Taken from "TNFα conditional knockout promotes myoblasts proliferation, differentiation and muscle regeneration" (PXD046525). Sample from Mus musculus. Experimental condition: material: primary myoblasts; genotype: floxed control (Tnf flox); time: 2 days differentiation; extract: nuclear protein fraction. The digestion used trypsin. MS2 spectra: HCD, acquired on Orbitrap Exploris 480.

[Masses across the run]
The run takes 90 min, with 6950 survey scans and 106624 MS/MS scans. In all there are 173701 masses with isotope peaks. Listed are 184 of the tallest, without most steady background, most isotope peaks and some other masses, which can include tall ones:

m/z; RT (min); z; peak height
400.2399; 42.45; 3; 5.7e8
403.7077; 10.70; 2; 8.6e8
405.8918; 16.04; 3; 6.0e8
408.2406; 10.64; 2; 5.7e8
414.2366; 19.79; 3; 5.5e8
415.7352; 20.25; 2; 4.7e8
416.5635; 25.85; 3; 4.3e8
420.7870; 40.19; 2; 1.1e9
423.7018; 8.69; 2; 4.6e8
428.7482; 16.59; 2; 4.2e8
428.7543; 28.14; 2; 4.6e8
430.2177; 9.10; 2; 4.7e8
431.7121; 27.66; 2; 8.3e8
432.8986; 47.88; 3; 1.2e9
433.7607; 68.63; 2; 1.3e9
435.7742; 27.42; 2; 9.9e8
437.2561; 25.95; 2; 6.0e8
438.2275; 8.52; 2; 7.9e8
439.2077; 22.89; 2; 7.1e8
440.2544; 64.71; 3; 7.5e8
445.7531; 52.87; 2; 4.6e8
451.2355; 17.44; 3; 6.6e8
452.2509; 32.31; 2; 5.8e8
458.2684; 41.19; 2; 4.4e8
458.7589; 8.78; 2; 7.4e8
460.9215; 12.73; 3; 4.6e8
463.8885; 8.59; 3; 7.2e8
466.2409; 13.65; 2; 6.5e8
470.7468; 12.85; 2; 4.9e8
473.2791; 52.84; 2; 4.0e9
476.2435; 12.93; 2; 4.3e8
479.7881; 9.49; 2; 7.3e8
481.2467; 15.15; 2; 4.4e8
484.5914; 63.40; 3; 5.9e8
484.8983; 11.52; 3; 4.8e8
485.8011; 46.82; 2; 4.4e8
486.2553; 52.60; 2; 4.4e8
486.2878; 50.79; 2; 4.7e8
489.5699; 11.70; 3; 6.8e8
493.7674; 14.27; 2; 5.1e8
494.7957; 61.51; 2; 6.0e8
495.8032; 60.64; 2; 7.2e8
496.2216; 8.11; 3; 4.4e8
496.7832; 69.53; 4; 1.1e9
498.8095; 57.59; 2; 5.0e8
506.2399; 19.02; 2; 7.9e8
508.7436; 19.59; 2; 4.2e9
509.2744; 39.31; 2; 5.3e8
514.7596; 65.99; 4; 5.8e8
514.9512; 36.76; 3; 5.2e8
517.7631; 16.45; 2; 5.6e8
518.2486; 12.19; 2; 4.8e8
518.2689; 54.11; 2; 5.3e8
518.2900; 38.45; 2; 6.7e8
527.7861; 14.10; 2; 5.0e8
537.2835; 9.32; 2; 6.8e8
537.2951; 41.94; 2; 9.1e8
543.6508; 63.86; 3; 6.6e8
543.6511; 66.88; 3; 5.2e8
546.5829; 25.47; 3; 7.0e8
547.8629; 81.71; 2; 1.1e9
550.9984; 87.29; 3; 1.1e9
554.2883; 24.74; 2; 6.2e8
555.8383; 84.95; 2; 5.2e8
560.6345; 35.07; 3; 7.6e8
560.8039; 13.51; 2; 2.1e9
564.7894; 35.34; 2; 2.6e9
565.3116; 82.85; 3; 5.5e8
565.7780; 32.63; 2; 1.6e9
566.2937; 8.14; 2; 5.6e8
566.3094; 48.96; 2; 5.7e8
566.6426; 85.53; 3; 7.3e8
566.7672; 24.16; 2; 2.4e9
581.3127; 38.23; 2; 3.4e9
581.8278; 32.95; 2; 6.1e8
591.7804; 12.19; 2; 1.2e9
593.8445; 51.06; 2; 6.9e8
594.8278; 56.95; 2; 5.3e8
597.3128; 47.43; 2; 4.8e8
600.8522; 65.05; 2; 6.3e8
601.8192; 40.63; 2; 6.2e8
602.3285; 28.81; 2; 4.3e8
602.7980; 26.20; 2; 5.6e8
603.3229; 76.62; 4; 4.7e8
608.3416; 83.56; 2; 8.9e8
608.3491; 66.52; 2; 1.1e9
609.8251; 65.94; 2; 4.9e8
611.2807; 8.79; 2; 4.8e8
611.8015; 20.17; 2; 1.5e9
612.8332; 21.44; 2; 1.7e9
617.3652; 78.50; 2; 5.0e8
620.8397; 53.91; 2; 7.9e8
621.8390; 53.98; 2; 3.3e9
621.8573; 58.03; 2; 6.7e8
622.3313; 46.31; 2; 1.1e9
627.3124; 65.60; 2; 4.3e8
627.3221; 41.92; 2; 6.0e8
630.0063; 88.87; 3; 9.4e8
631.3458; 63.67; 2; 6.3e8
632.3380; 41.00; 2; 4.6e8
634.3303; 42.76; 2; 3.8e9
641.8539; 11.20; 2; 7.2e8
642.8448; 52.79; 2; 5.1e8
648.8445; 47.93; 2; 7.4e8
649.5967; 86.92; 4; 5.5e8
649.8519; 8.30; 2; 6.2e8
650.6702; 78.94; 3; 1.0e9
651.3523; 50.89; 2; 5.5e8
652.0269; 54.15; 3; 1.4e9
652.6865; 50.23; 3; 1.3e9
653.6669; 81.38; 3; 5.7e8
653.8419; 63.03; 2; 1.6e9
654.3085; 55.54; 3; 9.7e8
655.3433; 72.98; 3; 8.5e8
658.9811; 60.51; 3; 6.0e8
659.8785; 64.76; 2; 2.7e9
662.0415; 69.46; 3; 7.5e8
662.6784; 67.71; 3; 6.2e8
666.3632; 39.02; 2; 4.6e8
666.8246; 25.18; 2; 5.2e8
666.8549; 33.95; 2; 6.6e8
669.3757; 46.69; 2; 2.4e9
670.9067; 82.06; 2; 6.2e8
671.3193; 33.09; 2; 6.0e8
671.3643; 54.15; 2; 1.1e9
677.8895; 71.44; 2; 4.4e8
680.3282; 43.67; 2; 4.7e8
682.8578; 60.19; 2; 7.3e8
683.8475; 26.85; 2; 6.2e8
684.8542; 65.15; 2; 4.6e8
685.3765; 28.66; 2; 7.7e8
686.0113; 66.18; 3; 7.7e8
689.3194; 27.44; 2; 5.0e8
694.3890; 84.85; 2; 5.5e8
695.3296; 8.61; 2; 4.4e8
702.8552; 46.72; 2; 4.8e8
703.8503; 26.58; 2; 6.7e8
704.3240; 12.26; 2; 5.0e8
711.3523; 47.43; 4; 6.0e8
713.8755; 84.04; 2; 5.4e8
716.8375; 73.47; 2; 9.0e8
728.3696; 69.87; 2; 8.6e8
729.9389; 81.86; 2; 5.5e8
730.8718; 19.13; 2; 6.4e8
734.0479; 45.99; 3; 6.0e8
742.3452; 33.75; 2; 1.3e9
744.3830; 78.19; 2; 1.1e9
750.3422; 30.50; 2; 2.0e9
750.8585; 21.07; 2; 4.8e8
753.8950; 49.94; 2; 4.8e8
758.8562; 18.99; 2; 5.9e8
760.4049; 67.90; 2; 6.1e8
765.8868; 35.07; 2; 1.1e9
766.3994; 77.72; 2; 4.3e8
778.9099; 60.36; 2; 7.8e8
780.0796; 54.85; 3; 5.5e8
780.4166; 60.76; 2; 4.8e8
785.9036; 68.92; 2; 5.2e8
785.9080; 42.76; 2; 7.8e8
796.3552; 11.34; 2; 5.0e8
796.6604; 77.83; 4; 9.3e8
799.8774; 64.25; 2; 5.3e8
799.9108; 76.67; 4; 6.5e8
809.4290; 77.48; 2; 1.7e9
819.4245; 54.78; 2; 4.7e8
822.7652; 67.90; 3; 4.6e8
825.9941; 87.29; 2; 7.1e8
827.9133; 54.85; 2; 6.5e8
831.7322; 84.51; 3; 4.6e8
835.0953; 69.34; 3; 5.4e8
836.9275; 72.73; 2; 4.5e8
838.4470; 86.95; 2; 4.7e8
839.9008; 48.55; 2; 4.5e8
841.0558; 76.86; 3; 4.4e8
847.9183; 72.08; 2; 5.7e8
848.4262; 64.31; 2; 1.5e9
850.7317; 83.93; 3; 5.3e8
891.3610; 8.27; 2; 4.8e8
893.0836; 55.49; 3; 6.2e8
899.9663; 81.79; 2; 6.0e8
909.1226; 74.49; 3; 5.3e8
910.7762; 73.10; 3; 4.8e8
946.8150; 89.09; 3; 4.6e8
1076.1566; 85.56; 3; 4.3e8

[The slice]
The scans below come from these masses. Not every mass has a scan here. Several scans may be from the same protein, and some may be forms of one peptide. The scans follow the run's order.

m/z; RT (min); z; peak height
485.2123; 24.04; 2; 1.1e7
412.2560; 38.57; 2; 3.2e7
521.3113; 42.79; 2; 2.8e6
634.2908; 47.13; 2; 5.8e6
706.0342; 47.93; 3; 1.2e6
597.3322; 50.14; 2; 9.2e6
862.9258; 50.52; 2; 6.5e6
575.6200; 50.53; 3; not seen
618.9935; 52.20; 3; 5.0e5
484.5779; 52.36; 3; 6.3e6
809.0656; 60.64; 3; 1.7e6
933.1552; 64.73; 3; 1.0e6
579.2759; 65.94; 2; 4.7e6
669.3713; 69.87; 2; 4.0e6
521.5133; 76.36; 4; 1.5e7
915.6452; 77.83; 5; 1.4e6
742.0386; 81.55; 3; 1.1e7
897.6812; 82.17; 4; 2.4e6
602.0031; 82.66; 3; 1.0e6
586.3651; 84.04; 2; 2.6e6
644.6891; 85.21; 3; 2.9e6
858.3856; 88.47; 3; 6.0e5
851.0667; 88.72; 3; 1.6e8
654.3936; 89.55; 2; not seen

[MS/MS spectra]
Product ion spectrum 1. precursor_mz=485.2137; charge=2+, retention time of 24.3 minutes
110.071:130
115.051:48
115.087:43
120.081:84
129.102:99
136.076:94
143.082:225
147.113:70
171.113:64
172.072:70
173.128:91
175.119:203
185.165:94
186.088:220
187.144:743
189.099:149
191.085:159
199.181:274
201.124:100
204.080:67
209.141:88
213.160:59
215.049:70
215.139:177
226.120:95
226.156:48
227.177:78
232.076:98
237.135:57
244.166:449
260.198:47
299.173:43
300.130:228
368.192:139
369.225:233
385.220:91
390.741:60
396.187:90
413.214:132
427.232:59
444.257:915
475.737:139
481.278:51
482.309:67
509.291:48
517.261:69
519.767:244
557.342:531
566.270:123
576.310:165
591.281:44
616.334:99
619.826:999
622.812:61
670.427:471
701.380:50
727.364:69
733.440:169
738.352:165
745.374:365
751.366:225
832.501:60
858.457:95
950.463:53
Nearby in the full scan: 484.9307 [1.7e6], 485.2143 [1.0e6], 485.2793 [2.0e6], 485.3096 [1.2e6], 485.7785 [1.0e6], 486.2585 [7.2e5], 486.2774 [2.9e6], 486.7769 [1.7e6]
Peak annotations:
mz,ion
147.113,y1+
244.166,y2+
591.281,y5+
738.352,y6+
232.076,b2+
129.102,y1-H2O+
226.156,y2-H2O+
204.080,a2+
120.081,immonium F
First choice: AC[Carbamidomethyl]FTMDPK
Certainty: fairly confident
From: Valine--tRNA ligase (Vars1, Q9Z1Q9)

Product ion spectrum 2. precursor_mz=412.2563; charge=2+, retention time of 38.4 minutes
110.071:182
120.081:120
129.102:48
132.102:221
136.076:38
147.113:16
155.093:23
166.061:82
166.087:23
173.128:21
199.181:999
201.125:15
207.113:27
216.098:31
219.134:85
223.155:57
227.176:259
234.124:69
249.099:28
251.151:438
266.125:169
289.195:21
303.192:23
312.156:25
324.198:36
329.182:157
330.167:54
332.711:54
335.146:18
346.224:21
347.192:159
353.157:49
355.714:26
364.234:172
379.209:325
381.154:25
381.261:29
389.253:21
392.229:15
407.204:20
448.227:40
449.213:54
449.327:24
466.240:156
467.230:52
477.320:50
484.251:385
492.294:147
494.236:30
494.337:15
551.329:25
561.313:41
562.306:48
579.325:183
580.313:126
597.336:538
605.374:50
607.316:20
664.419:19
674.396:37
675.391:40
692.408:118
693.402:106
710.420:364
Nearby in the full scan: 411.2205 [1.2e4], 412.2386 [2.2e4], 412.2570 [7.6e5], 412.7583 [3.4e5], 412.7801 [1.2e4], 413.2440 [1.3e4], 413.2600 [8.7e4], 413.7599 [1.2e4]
Peak annotations:
mz,ion
147.113,y1+
347.192,y3+
484.251,y4+
597.336,y5+
710.420,y6+
355.714,y6++
227.176,b2+
477.320,b4+
129.102,y1-H2O+
201.125,y2-NH3+
329.182,y3-H2O+
330.167,y3-NH3+
466.240,y4-H2O+
467.230,y4-NH3+
579.325,y5-H2O+
580.313,y5-NH3+
692.408,y6-H2O+
199.181,a2+
449.327,a4+
223.155,int. LH-CO
251.151,int. LH
364.234,int. LLH
110.071,immonium H
First choice: LLLHEAK
Certainty: confident
From: Exonuclease domain-containing protein (Isg20, Q3UW00)

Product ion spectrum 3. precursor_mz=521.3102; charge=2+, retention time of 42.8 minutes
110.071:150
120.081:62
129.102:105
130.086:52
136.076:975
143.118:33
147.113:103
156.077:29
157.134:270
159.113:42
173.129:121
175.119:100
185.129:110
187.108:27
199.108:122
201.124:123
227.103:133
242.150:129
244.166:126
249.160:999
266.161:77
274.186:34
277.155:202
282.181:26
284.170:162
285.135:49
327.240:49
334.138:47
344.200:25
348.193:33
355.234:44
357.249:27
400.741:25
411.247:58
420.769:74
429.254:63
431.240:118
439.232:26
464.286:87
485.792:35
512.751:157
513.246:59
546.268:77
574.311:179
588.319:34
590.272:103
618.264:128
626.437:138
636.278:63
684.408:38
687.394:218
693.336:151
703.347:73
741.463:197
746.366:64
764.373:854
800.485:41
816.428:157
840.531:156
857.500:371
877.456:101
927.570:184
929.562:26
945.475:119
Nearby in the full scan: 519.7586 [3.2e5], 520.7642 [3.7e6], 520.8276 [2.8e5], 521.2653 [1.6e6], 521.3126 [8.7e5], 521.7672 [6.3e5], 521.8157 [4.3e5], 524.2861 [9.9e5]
Peak annotations: -
First choice: not identified
Some peaks fit a peptide that may have been co-isolated: YIAFDFHK (2+), giving y1+ 147.113, b2+ 277.155, y2+ 284.170, b3+ 348.193, y3+ 431.240, y4+ 546.268, y5+ 693.336, y6+ 764.373, y7+ 877.456

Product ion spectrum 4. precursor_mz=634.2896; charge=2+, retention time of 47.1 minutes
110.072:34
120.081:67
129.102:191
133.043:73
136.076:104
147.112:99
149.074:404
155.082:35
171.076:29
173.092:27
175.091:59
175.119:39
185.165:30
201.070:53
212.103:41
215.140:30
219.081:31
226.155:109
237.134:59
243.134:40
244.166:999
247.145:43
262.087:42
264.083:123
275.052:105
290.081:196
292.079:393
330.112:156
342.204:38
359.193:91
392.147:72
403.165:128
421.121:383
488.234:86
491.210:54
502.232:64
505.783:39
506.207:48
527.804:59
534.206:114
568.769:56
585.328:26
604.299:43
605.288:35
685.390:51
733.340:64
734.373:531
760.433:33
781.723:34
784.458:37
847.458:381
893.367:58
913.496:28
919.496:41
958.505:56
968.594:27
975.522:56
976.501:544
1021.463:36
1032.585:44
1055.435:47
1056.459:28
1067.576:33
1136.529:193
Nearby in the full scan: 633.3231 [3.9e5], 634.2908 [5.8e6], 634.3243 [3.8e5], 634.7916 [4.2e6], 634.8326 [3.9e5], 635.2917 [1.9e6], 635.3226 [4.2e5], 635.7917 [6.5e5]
Peak annotations:
mz,ion
147.112,y1+
244.166,y2+
359.193,y3+
488.234,y4+
734.373,y6+
847.458,y7+
976.501,y8+
1136.529,y9+
568.769,y9++
292.079,b2+
421.121,b3+
534.206,b4+
129.102,y1-H2O+
226.155,y2-H2O+
264.083,a2+
506.207,a4+
215.140,int. EI-CO
243.134,int. EI
247.145,int. VF
262.087,int. C[Carbamidomethyl]E-CO
290.081,int. C[Carbamidomethyl]E
342.204,int. EIV
392.147,int. FED
403.165,int. C[Carbamidomethyl]EI
491.210,int. VFED
502.232,int. C[Carbamidomethyl]EIV
120.081,immonium F
133.043,immonium C(cam)
First choice: MC[Carbamidomethyl]EIVFEDPK
Certainty: confident
From: Bifunctional glutamate/proline--tRNA ligase (Eprs1, Q8CGC7)

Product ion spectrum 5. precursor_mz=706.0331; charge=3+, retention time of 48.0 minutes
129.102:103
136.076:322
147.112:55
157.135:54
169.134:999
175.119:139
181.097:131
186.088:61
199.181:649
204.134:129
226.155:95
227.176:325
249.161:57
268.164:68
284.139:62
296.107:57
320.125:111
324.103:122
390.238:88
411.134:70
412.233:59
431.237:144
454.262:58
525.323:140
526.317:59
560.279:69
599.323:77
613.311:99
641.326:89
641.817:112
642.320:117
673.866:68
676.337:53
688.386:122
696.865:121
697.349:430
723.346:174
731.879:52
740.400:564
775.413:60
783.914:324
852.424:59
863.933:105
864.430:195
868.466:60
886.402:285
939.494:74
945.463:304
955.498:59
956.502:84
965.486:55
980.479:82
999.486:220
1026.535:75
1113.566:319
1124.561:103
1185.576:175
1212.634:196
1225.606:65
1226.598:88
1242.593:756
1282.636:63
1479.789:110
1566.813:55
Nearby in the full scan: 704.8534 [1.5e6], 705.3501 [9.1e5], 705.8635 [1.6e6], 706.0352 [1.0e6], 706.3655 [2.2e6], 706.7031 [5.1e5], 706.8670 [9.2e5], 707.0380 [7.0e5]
Peak annotations:
mz,ion
147.112,y1+
204.134,y2+
868.466,y8+
939.494,y9+
1026.535,y10+
1113.566,y11+
1212.634,y12+
1479.789,y15+
740.400,y15++
1566.813,y16+
783.914,y16++
945.463,y18++
227.176,b2+
390.238,b3+
863.933,b16++
129.102,y1-H2O+
731.879,y15-NH3++
199.181,a2+
268.164,int. PGL
411.134,int. YC[Carbamidomethyl]S
454.262,int. PGLVS
136.076,immonium Y
864.430,b16++ isotope
First choice: IIYC[Carbamidomethyl]SPGLVSSANLNHSVGK
Certainty: confident
From: GATOR2 complex protein WDR24 (Wdr24, Q8CFJ9)

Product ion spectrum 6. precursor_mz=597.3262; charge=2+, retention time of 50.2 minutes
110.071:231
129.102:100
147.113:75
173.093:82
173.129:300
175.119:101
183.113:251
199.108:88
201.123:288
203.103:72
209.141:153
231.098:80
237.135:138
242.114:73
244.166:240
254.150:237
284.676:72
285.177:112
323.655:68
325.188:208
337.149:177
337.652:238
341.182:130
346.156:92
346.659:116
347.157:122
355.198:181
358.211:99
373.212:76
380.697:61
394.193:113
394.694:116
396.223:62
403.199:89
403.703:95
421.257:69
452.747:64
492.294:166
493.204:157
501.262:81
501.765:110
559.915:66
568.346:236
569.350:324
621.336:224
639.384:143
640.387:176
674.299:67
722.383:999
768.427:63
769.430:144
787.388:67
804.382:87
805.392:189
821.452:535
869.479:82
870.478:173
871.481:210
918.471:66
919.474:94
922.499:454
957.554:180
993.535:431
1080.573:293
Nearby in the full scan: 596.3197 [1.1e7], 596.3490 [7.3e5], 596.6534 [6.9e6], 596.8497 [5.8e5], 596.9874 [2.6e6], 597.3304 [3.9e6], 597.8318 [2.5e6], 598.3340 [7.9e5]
Peak annotations:
mz,ion
175.119,y1+
421.257,y3+
492.294,y4+
621.336,y5+
722.383,y6+
821.452,y7+
922.499,y8+
993.535,y9+
1080.573,y10+
201.123,b2+
373.212,b4+
452.747,y8-H2O++
183.113,b2-H2O+
254.150,b3-H2O+
355.198,b4-H2O+
173.129,a2+
244.166,a3+
173.093,int. AT
203.103,int. TE-CO
231.098,int. TE
First choice: LSATVTEAFVR
Certainty: fairly confident
From: Valine--tRNA ligase (Vars1, Q9Z1Q9)

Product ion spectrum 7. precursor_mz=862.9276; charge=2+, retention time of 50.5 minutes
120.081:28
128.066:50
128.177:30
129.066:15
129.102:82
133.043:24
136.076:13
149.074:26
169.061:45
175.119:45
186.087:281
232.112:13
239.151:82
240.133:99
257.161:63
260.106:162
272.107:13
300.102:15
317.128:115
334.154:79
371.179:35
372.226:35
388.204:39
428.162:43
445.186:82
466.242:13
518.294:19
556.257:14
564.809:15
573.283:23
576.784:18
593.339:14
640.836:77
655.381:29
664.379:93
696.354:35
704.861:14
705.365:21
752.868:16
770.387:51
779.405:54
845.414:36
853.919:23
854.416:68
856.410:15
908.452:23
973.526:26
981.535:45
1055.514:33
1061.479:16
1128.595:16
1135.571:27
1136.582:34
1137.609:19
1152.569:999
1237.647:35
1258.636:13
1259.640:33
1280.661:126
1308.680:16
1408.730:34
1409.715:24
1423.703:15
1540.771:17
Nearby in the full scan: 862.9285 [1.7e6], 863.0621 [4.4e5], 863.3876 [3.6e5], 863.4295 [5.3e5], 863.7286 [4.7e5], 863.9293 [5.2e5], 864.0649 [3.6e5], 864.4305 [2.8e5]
Peak annotations:
mz,ion
175.119,y1+
593.339,y5+
664.379,y6+
779.405,y7+
908.452,y8+
1055.514,y9+
1152.569,y10+
576.784,y10++
1280.661,y11+
640.836,y11++
1408.730,y12+
704.861,y12++
770.387,y13++
186.087,b2+
317.128,b3+
445.186,b4+
573.283,b5+
1061.479,b9+
696.354,y12-NH3++
169.061,b2-NH3+
300.102,b3-NH3+
428.162,b4-NH3+
556.257,b5-NH3+
853.919,parent-H2O++
854.416,parent-NH3++
232.112,int. QM-CO
257.161,int. QK
260.106,int. QM
388.204,int. MQK
120.081,immonium F
705.365,y12++ isotope
First choice: GQMQKPFEDASFALR
Certainty: confident
From: Peptidyl-prolyl cis-trans isomerase NIMA-interacting 1 (Pin1, Q9QUR7)

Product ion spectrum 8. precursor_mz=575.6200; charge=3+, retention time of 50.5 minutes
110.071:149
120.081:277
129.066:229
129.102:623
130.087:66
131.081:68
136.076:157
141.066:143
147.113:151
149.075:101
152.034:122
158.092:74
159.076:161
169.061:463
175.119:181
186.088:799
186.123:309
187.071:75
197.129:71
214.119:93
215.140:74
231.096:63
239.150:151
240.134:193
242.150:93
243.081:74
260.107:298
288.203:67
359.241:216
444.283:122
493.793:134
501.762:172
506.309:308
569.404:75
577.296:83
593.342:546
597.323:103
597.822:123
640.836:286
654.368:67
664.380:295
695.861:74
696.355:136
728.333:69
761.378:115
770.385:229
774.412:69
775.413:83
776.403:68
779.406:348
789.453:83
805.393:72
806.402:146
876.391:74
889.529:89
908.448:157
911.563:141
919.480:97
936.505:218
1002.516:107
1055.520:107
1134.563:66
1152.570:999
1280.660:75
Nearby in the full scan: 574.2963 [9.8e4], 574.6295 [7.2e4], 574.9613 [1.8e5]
Same neutral mass as scan 7, at another charge and at about the same time. Recurring here: scan 7's y6+, y7+, y8+, y9+, y10+, y11+, y11++ and y13++.
Peak annotations:
mz,ion
175.119,y1+
288.203,y2+
359.241,y3+
506.309,y4+
593.342,y5+
664.380,y6+
779.406,y7+
908.448,y8+
1055.520,y9+
1152.570,y10+
1280.660,y11+
640.836,y11++
770.385,y13++
186.088,b2+
1134.563,y10-H2O+
695.861,y12-H2O++
696.355,y12-NH3++
761.378,y13-H2O++
169.061,b2-NH3+
158.092,a2+
131.081,int. AS-CO
141.066,int. AS-H2O
159.076,int. AS
187.071,int. DA
260.107,int. QM
120.081,immonium F
First choice: GQMQKPFEDASFALR
Certainty: confident
From: Peptidyl-prolyl cis-trans isomerase NIMA-interacting 1 (Pin1, Q9QUR7)

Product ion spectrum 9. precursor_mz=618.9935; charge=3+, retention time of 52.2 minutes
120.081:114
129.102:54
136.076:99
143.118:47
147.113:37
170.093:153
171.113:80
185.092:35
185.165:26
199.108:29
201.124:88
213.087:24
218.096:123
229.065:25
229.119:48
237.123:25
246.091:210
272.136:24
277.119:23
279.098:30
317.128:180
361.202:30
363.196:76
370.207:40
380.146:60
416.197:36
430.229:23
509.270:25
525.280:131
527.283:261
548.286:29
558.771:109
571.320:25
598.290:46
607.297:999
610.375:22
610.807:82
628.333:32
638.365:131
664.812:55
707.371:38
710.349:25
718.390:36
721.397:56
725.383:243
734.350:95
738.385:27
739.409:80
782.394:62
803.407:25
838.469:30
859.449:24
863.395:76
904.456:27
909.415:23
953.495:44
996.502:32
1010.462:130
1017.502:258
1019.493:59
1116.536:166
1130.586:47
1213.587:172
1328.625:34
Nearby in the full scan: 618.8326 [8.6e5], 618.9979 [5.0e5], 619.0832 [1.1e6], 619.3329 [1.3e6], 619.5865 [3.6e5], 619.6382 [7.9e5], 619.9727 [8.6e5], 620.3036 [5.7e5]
Peak annotations:
mz,ion
147.113,y1+
430.229,y4+
527.283,y5+
628.333,y6+
725.383,y7+
363.196,y7++
838.469,y8+
953.495,y9+
272.136,b2+
525.280,b5+
638.365,b6+
739.409,b7+
370.207,b7++
1017.502,b9+
1130.586,b10+
129.102,y1-H2O+
509.270,y5-H2O+
707.371,y7-H2O+
721.397,b7-H2O+
361.202,b7-H2O++
380.146,int. TYD
136.076,immonium Y
First choice: RDPGVITYDLPTPPGEK
Certainty: confident
From: Valine--tRNA ligase (Vars1, Q9Z1Q9)
Likely also present: NMAVLDPPDADHLYSAK (3+), giving b2+ 246.091, b3+ 317.128, b4+ 416.197, y6+ 718.390, y8+ 904.456, y10+ 1116.536, y11+ 1213.587

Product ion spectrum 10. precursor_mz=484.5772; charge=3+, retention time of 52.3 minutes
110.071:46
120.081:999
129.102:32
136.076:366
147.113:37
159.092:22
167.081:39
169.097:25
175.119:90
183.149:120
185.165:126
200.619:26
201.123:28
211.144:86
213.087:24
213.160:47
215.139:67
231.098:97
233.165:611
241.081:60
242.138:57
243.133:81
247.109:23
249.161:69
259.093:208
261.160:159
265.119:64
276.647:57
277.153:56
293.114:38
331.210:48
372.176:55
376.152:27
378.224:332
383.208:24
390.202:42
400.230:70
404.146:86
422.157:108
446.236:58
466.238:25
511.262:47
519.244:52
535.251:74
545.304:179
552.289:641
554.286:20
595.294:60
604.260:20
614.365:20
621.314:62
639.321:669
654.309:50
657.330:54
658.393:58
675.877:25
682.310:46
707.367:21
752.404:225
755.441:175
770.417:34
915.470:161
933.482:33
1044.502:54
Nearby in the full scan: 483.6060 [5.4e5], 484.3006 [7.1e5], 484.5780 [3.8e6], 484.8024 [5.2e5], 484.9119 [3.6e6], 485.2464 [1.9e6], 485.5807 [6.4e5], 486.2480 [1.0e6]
Peak annotations:
mz,ion
175.119,y1+
400.230,y3+
200.619,y3++
242.138,y4++
657.330,y6+
770.417,y7+
933.482,y8+
261.160,b2+
390.202,b3+
519.244,b4+
682.310,b5+
383.208,y3-NH3+
466.238,y4-NH3+
552.289,y5-H2O+
276.647,y5-H2O++
639.321,y6-H2O+
752.404,y7-H2O+
915.470,y8-H2O+
1044.502,y9-H2O+
233.165,a2+
654.309,a5+
201.123,int. LS
215.139,int. LE-CO
231.098,int. EE-CO
241.081,int. EE-H2O
243.133,int. LE
249.161,int. YL-CO
259.093,int. EE
265.119,int. EY-CO
277.153,int. YL
293.114,int. EY
372.176,int. LEE
404.146,int. EEY-H2O
422.157,int. EEY
120.081,immonium F
136.076,immonium Y
First choice: FLEEYLSST[Dehydrated]PQR
Certainty: fairly confident
From: Dolichyl-diphosphooligosaccharide--protein glycosyltransferase subunit DAD1 (Dad1, P61804)

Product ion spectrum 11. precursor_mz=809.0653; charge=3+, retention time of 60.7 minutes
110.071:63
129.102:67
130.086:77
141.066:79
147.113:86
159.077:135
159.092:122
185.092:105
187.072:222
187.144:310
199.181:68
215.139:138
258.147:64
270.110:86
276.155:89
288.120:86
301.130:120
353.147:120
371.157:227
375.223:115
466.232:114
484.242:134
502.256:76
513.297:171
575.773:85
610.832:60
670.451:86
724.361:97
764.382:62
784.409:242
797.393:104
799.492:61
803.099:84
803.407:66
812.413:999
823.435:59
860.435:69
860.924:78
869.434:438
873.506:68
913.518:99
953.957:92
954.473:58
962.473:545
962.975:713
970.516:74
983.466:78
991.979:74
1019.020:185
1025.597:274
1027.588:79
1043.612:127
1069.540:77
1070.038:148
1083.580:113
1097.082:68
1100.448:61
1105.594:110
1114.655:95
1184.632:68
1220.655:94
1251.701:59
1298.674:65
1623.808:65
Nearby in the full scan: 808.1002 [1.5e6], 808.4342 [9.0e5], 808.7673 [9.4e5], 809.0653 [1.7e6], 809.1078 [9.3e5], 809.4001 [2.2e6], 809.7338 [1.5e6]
Peak annotations:
mz,ion
147.113,y1+
276.155,y2+
375.223,y3+
873.506,y8+
1043.612,y10+
1114.655,y11+
1251.701,y12+
1623.808,y16+
812.413,y16++
869.434,y17++
962.473,y18++
1019.020,y19++
1069.540,y20++
187.072,b2+
288.120,b3+
502.256,b5+
129.102,y1-H2O+
130.086,y1-NH3+
258.147,y2-H2O+
1025.597,y10-H2O+
803.407,y16-H2O++
860.435,y17-H2O++
860.924,y17-NH3++
953.957,y18-NH3++
270.110,b3-H2O+
371.157,b4-H2O+
484.242,b5-H2O+
159.077,a2+
187.144,int. TL-CO
215.139,int. TL
301.130,int. WN
110.071,immonium H
159.092,immonium W
962.975,y18++ isotope
1070.038,y20++ isotope
First choice: GETTLWNPGCDHAGIATQVVVEK
Certainty: confident
From: Valine--tRNA ligase (Vars1, Q9Z1Q9)

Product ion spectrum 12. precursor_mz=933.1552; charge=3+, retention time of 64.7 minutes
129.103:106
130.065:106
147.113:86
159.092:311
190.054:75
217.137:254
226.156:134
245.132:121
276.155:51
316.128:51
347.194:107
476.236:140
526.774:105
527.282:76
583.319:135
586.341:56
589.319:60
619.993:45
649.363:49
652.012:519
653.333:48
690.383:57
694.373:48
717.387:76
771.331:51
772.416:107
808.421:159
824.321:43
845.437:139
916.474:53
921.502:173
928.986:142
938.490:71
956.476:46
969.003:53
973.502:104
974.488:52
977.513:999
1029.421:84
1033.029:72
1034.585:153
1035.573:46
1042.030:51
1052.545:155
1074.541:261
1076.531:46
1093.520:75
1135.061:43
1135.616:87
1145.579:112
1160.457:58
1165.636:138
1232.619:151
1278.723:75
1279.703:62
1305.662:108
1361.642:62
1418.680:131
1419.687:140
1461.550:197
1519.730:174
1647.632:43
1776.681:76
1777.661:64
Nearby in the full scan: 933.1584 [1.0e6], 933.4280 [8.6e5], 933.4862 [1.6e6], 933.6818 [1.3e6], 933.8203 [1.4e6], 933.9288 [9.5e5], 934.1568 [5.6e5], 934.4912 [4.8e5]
Peak annotations: -
First choice: no confident match

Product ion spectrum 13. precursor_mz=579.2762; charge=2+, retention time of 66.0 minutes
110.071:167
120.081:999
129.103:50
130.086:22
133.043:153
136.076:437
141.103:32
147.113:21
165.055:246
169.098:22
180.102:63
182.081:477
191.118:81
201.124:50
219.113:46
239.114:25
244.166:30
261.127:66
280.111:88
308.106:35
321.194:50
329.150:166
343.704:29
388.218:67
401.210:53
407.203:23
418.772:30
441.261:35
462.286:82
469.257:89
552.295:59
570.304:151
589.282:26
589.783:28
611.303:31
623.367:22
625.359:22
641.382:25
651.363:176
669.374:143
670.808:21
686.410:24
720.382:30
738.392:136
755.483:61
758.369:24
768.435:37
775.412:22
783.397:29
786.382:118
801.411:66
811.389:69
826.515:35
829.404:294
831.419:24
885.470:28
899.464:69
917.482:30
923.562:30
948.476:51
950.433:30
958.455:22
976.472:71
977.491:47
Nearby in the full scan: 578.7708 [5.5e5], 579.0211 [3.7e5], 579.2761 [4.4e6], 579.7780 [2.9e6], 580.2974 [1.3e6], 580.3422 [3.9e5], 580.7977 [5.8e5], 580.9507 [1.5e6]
Peak annotations:
mz,ion
182.081,y1+
329.150,y2+
219.113,b2+
469.257,b4+
570.304,b5+
669.374,b6+
829.404,b7+
976.472,b8+
552.295,b5-H2O+
651.363,b6-H2O+
811.389,b7-H2O+
958.455,b8-H2O+
191.118,a2+
441.261,a4+
641.382,a6+
801.411,a7+
948.476,a8+
201.124,int. TV
239.114,int. HT
280.111,int. C[Carbamidomethyl]F-CO
308.106,int. C[Carbamidomethyl]F
110.071,immonium H
120.081,immonium F
133.043,immonium C(cam)
136.076,immonium Y
First choice: AFLHTVC[Carbamidomethyl]FY
Certainty: confident
From: RNA polymerase II subunit A C-terminal domain phosphatase SSU72 (Ssu72, Q9CY97)

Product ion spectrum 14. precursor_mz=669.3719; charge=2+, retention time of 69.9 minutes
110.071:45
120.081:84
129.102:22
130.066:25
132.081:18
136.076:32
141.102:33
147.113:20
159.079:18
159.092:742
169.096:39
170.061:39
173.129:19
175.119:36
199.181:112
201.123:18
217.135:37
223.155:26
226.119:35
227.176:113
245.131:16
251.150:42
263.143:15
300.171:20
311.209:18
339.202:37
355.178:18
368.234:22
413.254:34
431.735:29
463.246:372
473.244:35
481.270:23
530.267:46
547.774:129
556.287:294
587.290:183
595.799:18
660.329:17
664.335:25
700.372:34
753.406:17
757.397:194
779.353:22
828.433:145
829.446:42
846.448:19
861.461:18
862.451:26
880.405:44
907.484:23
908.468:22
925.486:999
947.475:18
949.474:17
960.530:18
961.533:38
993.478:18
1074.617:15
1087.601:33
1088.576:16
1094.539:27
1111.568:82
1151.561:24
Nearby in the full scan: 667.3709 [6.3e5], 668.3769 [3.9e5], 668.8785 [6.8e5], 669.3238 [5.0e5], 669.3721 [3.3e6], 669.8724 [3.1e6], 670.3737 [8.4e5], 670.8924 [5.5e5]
Peak annotations:
mz,ion
175.119,y1+
473.244,y5+
530.267,y6+
587.290,y7+
700.372,y8+
757.397,y9+
828.433,y10+
925.486,y11+
463.246,y11++
1111.568,y12+
556.287,y12++
227.176,b2+
413.254,b3+
907.484,y11-H2O+
908.468,y11-NH3+
1094.539,y12-NH3+
547.774,y12-NH3++
199.181,a2+
141.102,int. PA-CO
169.096,int. PA
226.119,int. PAG
300.171,int. LW
339.202,int. PAGL
355.178,int. WPA
159.092,immonium W
First choice: LLWPAGLGGPGGSR
Certainty: confident
From: Valine--tRNA ligase (Vars1, Q9Z1Q9)

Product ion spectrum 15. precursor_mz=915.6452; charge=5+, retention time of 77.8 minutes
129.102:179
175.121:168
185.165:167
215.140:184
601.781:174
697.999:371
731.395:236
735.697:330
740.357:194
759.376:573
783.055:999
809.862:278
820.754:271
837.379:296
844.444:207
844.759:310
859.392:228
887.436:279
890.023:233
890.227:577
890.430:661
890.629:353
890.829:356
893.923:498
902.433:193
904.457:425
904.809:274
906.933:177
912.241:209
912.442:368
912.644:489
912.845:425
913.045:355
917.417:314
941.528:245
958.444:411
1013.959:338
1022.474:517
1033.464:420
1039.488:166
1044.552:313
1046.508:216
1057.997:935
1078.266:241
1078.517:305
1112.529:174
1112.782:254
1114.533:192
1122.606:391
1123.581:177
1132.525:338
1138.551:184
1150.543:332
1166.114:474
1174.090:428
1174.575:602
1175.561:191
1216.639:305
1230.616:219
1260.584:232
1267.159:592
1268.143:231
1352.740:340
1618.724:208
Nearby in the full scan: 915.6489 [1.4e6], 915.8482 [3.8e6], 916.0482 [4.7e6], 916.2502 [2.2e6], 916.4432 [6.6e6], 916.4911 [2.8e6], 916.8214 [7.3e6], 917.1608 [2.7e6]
Peak annotations:
mz,ion
175.121,y1+
902.433,y8+
1039.488,y9+
601.781,y10++
837.379,y14++
893.923,y15++
958.444,y16++
1022.474,y17++
1057.997,y18++
1114.533,y19++
890.023,y39^5
1046.508,b18++
697.999,b18+++
735.697,b19+++
1138.551,b20++
759.376,b20+++
1174.090,b21++
783.055,b21+++
1230.616,b22++
820.754,b22+++
1013.959,y17-NH3++
912.241,parent-NH3^5
890.227,y39^5 isotope
890.430,y39^5 2nd isotope
890.629,y39^5 3rd isotope
912.442,parent-NH3^5 isotope
912.644,parent-NH3^5 2nd isotope
912.845,parent-NH3^5 3rd isotope
First choice: KHEAFESDLAAHQDRVEQIAAIAQELNELDYHDAVNVNDR
Certainty: fairly confident
From: Alpha-actinin-2 (Actn2, Q9JI91)

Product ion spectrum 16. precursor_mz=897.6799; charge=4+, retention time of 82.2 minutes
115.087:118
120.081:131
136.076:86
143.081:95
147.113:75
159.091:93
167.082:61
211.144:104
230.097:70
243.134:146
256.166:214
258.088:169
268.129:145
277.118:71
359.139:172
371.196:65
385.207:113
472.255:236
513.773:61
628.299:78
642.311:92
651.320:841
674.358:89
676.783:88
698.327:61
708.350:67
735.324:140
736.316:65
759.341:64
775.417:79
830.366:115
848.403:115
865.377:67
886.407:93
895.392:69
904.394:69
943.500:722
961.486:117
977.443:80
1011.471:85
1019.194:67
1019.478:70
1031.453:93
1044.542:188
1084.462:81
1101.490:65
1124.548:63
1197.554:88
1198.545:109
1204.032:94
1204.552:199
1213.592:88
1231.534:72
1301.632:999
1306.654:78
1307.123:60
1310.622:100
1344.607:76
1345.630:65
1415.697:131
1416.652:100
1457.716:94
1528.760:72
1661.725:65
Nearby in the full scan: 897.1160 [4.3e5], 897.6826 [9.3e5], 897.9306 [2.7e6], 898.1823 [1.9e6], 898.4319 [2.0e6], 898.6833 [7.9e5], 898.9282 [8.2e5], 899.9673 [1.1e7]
Peak annotations:
mz,ion
147.113,y1+
674.358,y5+
775.417,y6+
943.500,y8+
472.255,y8++
1044.542,y9+
1301.632,y11+
651.320,y11++
143.081,b2+
256.166,b3+
385.207,b4+
628.299,b6+
759.341,b7+
830.366,b8+
977.443,b9+
513.773,y9-H2O++
642.311,y11-H2O++
115.087,a2+
211.144,int. IP
243.134,int. LE
359.139,int. PC[Carbamidomethyl]T
371.196,int. LEQ
698.327,int. PATQHY
120.081,immonium F
136.076,immonium Y
159.091,immonium W
First choice: AALEQDMAFWYGPHWQEIIPC[Carbamidomethyl]TPATQHYVK
Certainty: fairly confident
From: Heme oxygenase 1 (Hmox1, P14901)

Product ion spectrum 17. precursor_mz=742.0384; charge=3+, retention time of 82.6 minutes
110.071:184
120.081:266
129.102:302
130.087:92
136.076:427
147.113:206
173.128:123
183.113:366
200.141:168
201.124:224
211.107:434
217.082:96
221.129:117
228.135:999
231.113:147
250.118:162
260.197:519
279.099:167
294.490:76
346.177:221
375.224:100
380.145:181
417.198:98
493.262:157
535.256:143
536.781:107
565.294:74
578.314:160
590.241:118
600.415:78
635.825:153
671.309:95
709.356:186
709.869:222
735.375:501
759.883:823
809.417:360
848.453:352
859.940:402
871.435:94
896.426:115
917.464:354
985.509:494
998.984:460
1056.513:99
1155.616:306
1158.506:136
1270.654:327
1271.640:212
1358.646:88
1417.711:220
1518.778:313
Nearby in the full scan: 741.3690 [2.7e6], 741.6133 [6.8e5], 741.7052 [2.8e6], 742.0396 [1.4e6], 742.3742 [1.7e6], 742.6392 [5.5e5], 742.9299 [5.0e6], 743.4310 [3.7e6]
Peak annotations:
mz,ion
147.113,y1+
260.197,y2+
375.224,y3+
535.256,y4+
735.375,y6+
848.453,y7+
985.509,y8+
493.262,y8++
1155.616,y10+
578.314,y10++
1270.654,y11+
635.825,y11++
1417.711,y12+
709.356,y12++
1518.778,y13+
759.883,y13++
809.417,y14++
859.940,y15++
917.464,y16++
998.984,y17++
228.135,b2+
129.102,y1-H2O+
130.087,y1-NH3+
211.107,b2-NH3+
590.241,b5-NH3+
1358.646,b12-H2O+
200.141,a2+
173.128,int. TV-CO
183.113,int. TV-H2O
201.124,int. TV
217.082,int. DT
279.099,int. YD
380.145,int. YDT
417.198,int. DTVT
110.071,immonium H
120.081,immonium F
136.076,immonium Y
First choice: LNYDTVTFDGLHISLC[Carbamidomethyl]DLK
Certainty: confident
From: E3 ubiquitin-protein ligase RBBP6 (Rbbp6, P97868)

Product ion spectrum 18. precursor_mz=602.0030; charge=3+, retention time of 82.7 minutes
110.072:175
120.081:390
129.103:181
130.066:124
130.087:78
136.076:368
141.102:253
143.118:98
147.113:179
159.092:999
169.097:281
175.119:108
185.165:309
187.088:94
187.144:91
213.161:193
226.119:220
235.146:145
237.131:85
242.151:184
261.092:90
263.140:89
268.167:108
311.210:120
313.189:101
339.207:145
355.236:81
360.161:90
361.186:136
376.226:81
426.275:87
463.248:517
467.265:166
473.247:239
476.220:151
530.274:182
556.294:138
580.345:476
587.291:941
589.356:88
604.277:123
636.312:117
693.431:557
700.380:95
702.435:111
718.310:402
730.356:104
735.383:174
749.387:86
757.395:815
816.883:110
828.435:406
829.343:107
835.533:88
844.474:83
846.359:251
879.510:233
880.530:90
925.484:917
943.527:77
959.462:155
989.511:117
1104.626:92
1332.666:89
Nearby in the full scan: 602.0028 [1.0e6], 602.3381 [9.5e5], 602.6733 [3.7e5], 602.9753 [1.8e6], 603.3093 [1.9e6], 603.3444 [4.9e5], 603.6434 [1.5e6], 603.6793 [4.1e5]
Against scan 14, this peptide measures about 466.26 Da heavier. Shared peaks include that scan's y6+, y7+, y8+, y9+, y10+, y11+, y11++ and y12++. Shifted by that mass: scan 14's b2+ to 693.431 (b7+ here), b3+ to 879.510 (b8+ here).
Peak annotations:
mz,ion
175.119,y1+
473.247,y5+
237.131,y5++
530.274,y6+
587.291,y7+
700.380,y8+
757.395,y9+
828.435,y10+
925.484,y11+
463.248,y11++
556.294,y12++
169.097,b2+
268.167,b3+
339.207,b4+
467.265,b5+
580.345,b6+
693.431,b7+
879.510,b8+
1104.626,b11+
141.102,a2+
311.210,a4+
226.119,int. PAG
242.151,int. QL
313.189,int. AQL
355.236,int. QLL
426.275,int. AQLL
159.092,immonium W
First choice: PAVAQLLWPAGLGGPGGSR
Certainty: confident
From: Valine--tRNA ligase (Vars1, Q9Z1Q9)

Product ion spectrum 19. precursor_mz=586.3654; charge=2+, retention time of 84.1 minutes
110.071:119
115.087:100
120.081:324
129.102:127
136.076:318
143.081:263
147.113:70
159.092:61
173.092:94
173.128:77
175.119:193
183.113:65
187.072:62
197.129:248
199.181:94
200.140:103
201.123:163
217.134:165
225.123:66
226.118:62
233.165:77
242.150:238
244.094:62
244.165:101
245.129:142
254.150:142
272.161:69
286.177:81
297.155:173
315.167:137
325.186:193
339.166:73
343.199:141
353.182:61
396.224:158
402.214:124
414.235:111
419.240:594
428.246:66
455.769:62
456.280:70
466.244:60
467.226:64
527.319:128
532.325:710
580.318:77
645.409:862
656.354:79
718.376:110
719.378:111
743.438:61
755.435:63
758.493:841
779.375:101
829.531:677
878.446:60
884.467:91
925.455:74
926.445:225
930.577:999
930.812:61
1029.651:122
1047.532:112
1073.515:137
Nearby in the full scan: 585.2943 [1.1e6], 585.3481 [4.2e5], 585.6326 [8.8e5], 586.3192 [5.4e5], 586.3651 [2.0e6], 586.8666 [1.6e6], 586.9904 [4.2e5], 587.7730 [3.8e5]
Peak annotations:
mz,ion
175.119,y1+
419.240,y3+
532.325,y4+
645.409,y5+
758.493,y6+
829.531,y7+
930.577,y8+
1029.651,y9+
143.081,b2+
242.150,b3+
343.199,b4+
414.235,b5+
527.319,b6+
402.214,y3-NH3+
325.186,b4-H2O+
396.224,b5-H2O+
115.087,a2+
173.092,int. TA
173.128,int. VT-CO
183.113,int. VT-H2O
201.123,int. VT
217.134,int. PF-CO
245.129,int. PF
254.150,int. AVT-H2O
272.161,int. AVT
286.177,int. TAL
120.081,immonium F
First choice: AAVTALLLPFR
Certainty: confident
From: Valine--tRNA ligase (Vars1, Q9Z1Q9)

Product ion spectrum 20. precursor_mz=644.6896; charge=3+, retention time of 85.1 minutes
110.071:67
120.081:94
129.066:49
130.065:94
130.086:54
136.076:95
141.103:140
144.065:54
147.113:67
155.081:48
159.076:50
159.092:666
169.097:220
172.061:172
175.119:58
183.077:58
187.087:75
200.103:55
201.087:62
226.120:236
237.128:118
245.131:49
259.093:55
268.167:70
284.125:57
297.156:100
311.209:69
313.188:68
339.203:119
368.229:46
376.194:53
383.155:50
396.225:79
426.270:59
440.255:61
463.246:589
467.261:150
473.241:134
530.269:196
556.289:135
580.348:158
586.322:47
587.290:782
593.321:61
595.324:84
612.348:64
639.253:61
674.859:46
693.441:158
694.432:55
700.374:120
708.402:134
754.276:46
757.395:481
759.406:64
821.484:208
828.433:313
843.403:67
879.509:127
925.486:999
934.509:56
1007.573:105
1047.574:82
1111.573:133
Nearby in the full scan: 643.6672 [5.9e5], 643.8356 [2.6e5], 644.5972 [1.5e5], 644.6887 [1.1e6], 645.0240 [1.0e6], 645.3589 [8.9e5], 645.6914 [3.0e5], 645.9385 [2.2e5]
Relative to scan 18, the neutral mass is about 128.06 Da heavier. The peaks in common include that scan's y6+, y7+, y8+, y9+, y10+, y11+, y11++ and y12++. Shifted by that mass: scan 18's b2+ to 297.156 (b4+ here), b3+ to 396.225 (b5+ here), b4+ to 467.261 (b6+ here), b5+ to 595.324 (b7+ here), b6+ to 708.402 (b8+ here).
Peak annotations:
mz,ion
175.119,y1+
376.194,y4+
473.241,y5+
237.128,y5++
530.269,y6+
587.290,y7+
700.374,y8+
757.395,y9+
828.433,y10+
925.486,y11+
463.246,y11++
1111.573,y12+
556.289,y12++
129.066,b2+
226.120,b3+
297.156,b4+
396.225,b5+
467.261,b6+
595.324,b7+
708.402,b8+
821.484,b9+
1007.573,b10+
368.229,a5+
141.103,int. AP-CO
155.081,int. GP
169.097,int. AP
200.103,int. AQ
268.167,int. PAV
313.188,int. AQL
339.203,int. APAV
426.270,int. AQLL
580.348,int. PAVAQL
159.092,immonium W
First choice: GAPAVAQLLWPAGLGGPGGSR
Certainty: confident
From: Valine--tRNA ligase (Vars1, Q9Z1Q9)

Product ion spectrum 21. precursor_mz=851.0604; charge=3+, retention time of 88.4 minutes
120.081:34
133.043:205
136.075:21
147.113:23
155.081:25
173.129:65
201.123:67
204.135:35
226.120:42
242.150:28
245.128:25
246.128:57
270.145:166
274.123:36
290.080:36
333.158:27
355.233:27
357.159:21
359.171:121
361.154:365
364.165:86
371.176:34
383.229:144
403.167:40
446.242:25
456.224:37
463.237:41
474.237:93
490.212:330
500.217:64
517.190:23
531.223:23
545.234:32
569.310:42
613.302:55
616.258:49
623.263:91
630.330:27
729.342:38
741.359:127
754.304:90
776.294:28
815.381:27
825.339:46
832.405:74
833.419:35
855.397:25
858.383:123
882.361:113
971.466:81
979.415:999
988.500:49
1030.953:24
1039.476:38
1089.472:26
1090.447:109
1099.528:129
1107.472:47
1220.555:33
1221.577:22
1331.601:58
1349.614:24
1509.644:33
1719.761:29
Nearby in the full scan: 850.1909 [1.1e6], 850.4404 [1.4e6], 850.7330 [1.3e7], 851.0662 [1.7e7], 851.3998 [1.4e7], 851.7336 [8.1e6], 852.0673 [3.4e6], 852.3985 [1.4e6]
Peak annotations:
mz,ion
147.113,y1+
204.135,y2+
364.165,y3+
463.237,y4+
623.263,y5+
754.304,y6+
825.339,y7+
882.361,y8+
979.415,y9+
490.212,y9++
1107.472,y10+
1220.555,y11+
1349.614,y12+
1509.644,y13+
1719.761,y15+
1039.476,y18++
201.123,b2+
361.154,b3+
474.237,b4+
832.405,b7+
1331.601,b11+
1090.447,y10-NH3+
1030.953,y18-NH3++
456.224,b4-H2O+
815.381,b7-NH3+
173.129,a2+
333.158,a3+
446.242,a4+
155.081,int. PG
226.120,int. QP
242.150,int. LQ
245.128,int. PF
246.128,int. LC[Carbamidomethyl]-CO
274.123,int. LC[Carbamidomethyl]
290.080,int. C[Carbamidomethyl]E
357.159,int. PGAM
359.171,int. PFN
371.176,int. C[Carbamidomethyl]IP
403.167,int. LC[Carbamidomethyl]E
500.217,int. PLC[Carbamidomethyl]E
517.190,int. PGAMC[Carbamidomethyl]
531.223,int. C[Carbamidomethyl]ELQ
569.310,int. PFNPL
613.302,int. PLC[Carbamidomethyl]EL
616.258,int. PGAMC[Carbamidomethyl]V
729.342,int. PFNPLC[Carbamidomethyl]
741.359,int. PLC[Carbamidomethyl]ELQ
120.081,immonium F
133.043,immonium C(cam)
First choice: SLC[Carbamidomethyl]IPFNPLC[Carbamidomethyl]ELQPGAMC[Carbamidomethyl]VC[Carbamidomethyl]GK
Certainty: confident
From: Bifunctional glutamate/proline--tRNA ligase (Eprs1, Q8CGC7)

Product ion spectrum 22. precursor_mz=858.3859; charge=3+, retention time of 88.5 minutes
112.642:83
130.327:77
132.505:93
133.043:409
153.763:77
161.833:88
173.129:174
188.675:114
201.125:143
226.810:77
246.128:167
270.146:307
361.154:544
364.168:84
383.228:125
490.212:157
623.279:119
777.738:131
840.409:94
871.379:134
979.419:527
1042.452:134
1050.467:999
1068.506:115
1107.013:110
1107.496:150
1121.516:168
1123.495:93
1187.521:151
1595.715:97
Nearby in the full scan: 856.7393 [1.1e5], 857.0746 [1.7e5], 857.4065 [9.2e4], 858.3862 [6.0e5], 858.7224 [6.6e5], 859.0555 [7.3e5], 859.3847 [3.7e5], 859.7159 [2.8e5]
Peak annotations:
mz,ion
364.168,y3+
623.279,y5+
979.419,y9+
490.212,y9++
1107.496,y10+
871.379,y15++
1050.467,y18++
1107.013,y19++
201.125,b2+
361.154,b3+
173.129,a2+
133.043,immonium C(cam)
First choice: SLC[Carbamidomethyl]IPFNPLC[Carbamidomethyl]ELQPGAMC[Carbamidomethyl]VC[Carbamidomethyl]GK with a sodium ion in place of a proton (+21.982 Da); the site is not settled
Certainty: tentative
From: Bifunctional glutamate/proline--tRNA ligase (Eprs1, Q8CGC7), if the peptide is right

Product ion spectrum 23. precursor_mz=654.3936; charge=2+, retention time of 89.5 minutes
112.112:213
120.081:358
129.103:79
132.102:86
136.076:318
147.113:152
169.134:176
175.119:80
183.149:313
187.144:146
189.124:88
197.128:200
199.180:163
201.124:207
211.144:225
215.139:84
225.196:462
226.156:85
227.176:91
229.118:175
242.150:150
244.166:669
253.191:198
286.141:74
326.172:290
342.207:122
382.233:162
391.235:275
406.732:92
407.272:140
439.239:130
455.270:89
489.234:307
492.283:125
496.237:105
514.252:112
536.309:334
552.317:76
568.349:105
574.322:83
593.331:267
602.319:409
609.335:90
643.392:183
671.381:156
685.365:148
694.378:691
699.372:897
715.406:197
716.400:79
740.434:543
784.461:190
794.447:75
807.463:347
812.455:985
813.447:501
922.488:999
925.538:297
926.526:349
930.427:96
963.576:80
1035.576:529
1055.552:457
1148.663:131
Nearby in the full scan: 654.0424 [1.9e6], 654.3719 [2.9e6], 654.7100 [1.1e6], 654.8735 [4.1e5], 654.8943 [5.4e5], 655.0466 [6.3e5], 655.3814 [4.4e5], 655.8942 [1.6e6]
Peak annotations:
mz,ion
132.102,y1+
189.124,y2+
740.434,y7+
242.150,b3+
568.349,b6+
120.081,immonium F
First choice: GALINVPPPFLGL
Certainty: leaning
From: Valine--tRNA ligase (Vars1, Q9Z1Q9), if the peptide is right

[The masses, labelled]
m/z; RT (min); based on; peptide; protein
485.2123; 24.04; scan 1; AC[Carbamidomethyl]FTMDPK; Vars1
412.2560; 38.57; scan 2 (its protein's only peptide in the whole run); LLLHEAK; Isg20 (rests on one peptide)
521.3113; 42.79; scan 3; unlabelled; -
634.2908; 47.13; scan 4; MC[Carbamidomethyl]EIVFEDPK; Eprs1
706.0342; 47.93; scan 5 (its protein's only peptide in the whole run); IIYC[Carbamidomethyl]SPGLVSSANLNHSVGK; Wdr24 (rests on one peptide)
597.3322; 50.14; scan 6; LSATVTEAFVR; Vars1
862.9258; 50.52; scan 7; GQMQKPFEDASFALR; Pin1
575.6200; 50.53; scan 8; GQMQKPFEDASFALR; Pin1
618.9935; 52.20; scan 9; RDPGVITYDLPTPPGEK; Vars1
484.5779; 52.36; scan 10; FLEEYLSST[Dehydrated]PQR; Dad1
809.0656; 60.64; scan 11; GETTLWNPGCDHAGIATQVVVEK; Vars1
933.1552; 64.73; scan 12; unlabelled; -
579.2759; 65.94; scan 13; AFLHTVC[Carbamidomethyl]FY; Ssu72
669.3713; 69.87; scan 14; LLWPAGLGGPGGSR; Vars1
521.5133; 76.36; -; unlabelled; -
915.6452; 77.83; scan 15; KHEAFESDLAAHQDRVEQIAAIAQELNELDYHDAVNVNDR; Actn2
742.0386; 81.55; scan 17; LNYDTVTFDGLHISLC[Carbamidomethyl]DLK; Rbbp6
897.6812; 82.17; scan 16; AALEQDMAFWYGPHWQEIIPC[Carbamidomethyl]TPATQHYVK; Hmox1
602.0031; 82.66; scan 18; PAVAQLLWPAGLGGPGGSR; Vars1
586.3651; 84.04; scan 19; AAVTALLLPFR; Vars1
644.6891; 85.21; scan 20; GAPAVAQLLWPAGLGGPGGSR; Vars1
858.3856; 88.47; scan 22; SLC[Carbamidomethyl]IPFNPLC[Carbamidomethyl]ELQPGAMC[Carbamidomethyl]VC[Carbamidomethyl]GK with a sodium ion in place of a proton (+21.982 Da) (unlocalised) (only a guess); Eprs1, if the peptide is right
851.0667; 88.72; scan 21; SLC[Carbamidomethyl]IPFNPLC[Carbamidomethyl]ELQPGAMC[Carbamidomethyl]VC[Carbamidomethyl]GK; Eprs1
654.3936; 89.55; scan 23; GALINVPPPFLGL (uncertain); Vars1, if the peptide is right

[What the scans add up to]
- Scans 1, 6, 9, 11, 14, 18, 19 and 20: 8 peptides of Valine--tRNA ligase (Vars1, Q9Z1Q9). These scans cover residues 71-91, 163-173, 272-288, 371-393 and 442-460 of its 1263 residues. Scan 23 may belong here too.
- Scans 4 and 21: 2 peptides of Bifunctional glutamate/proline--tRNA ligase (Eprs1, Q8CGC7). These scans cover residues 1251-1260 and 1478-1499 of its 1512 residues. Scan 22 may belong here too.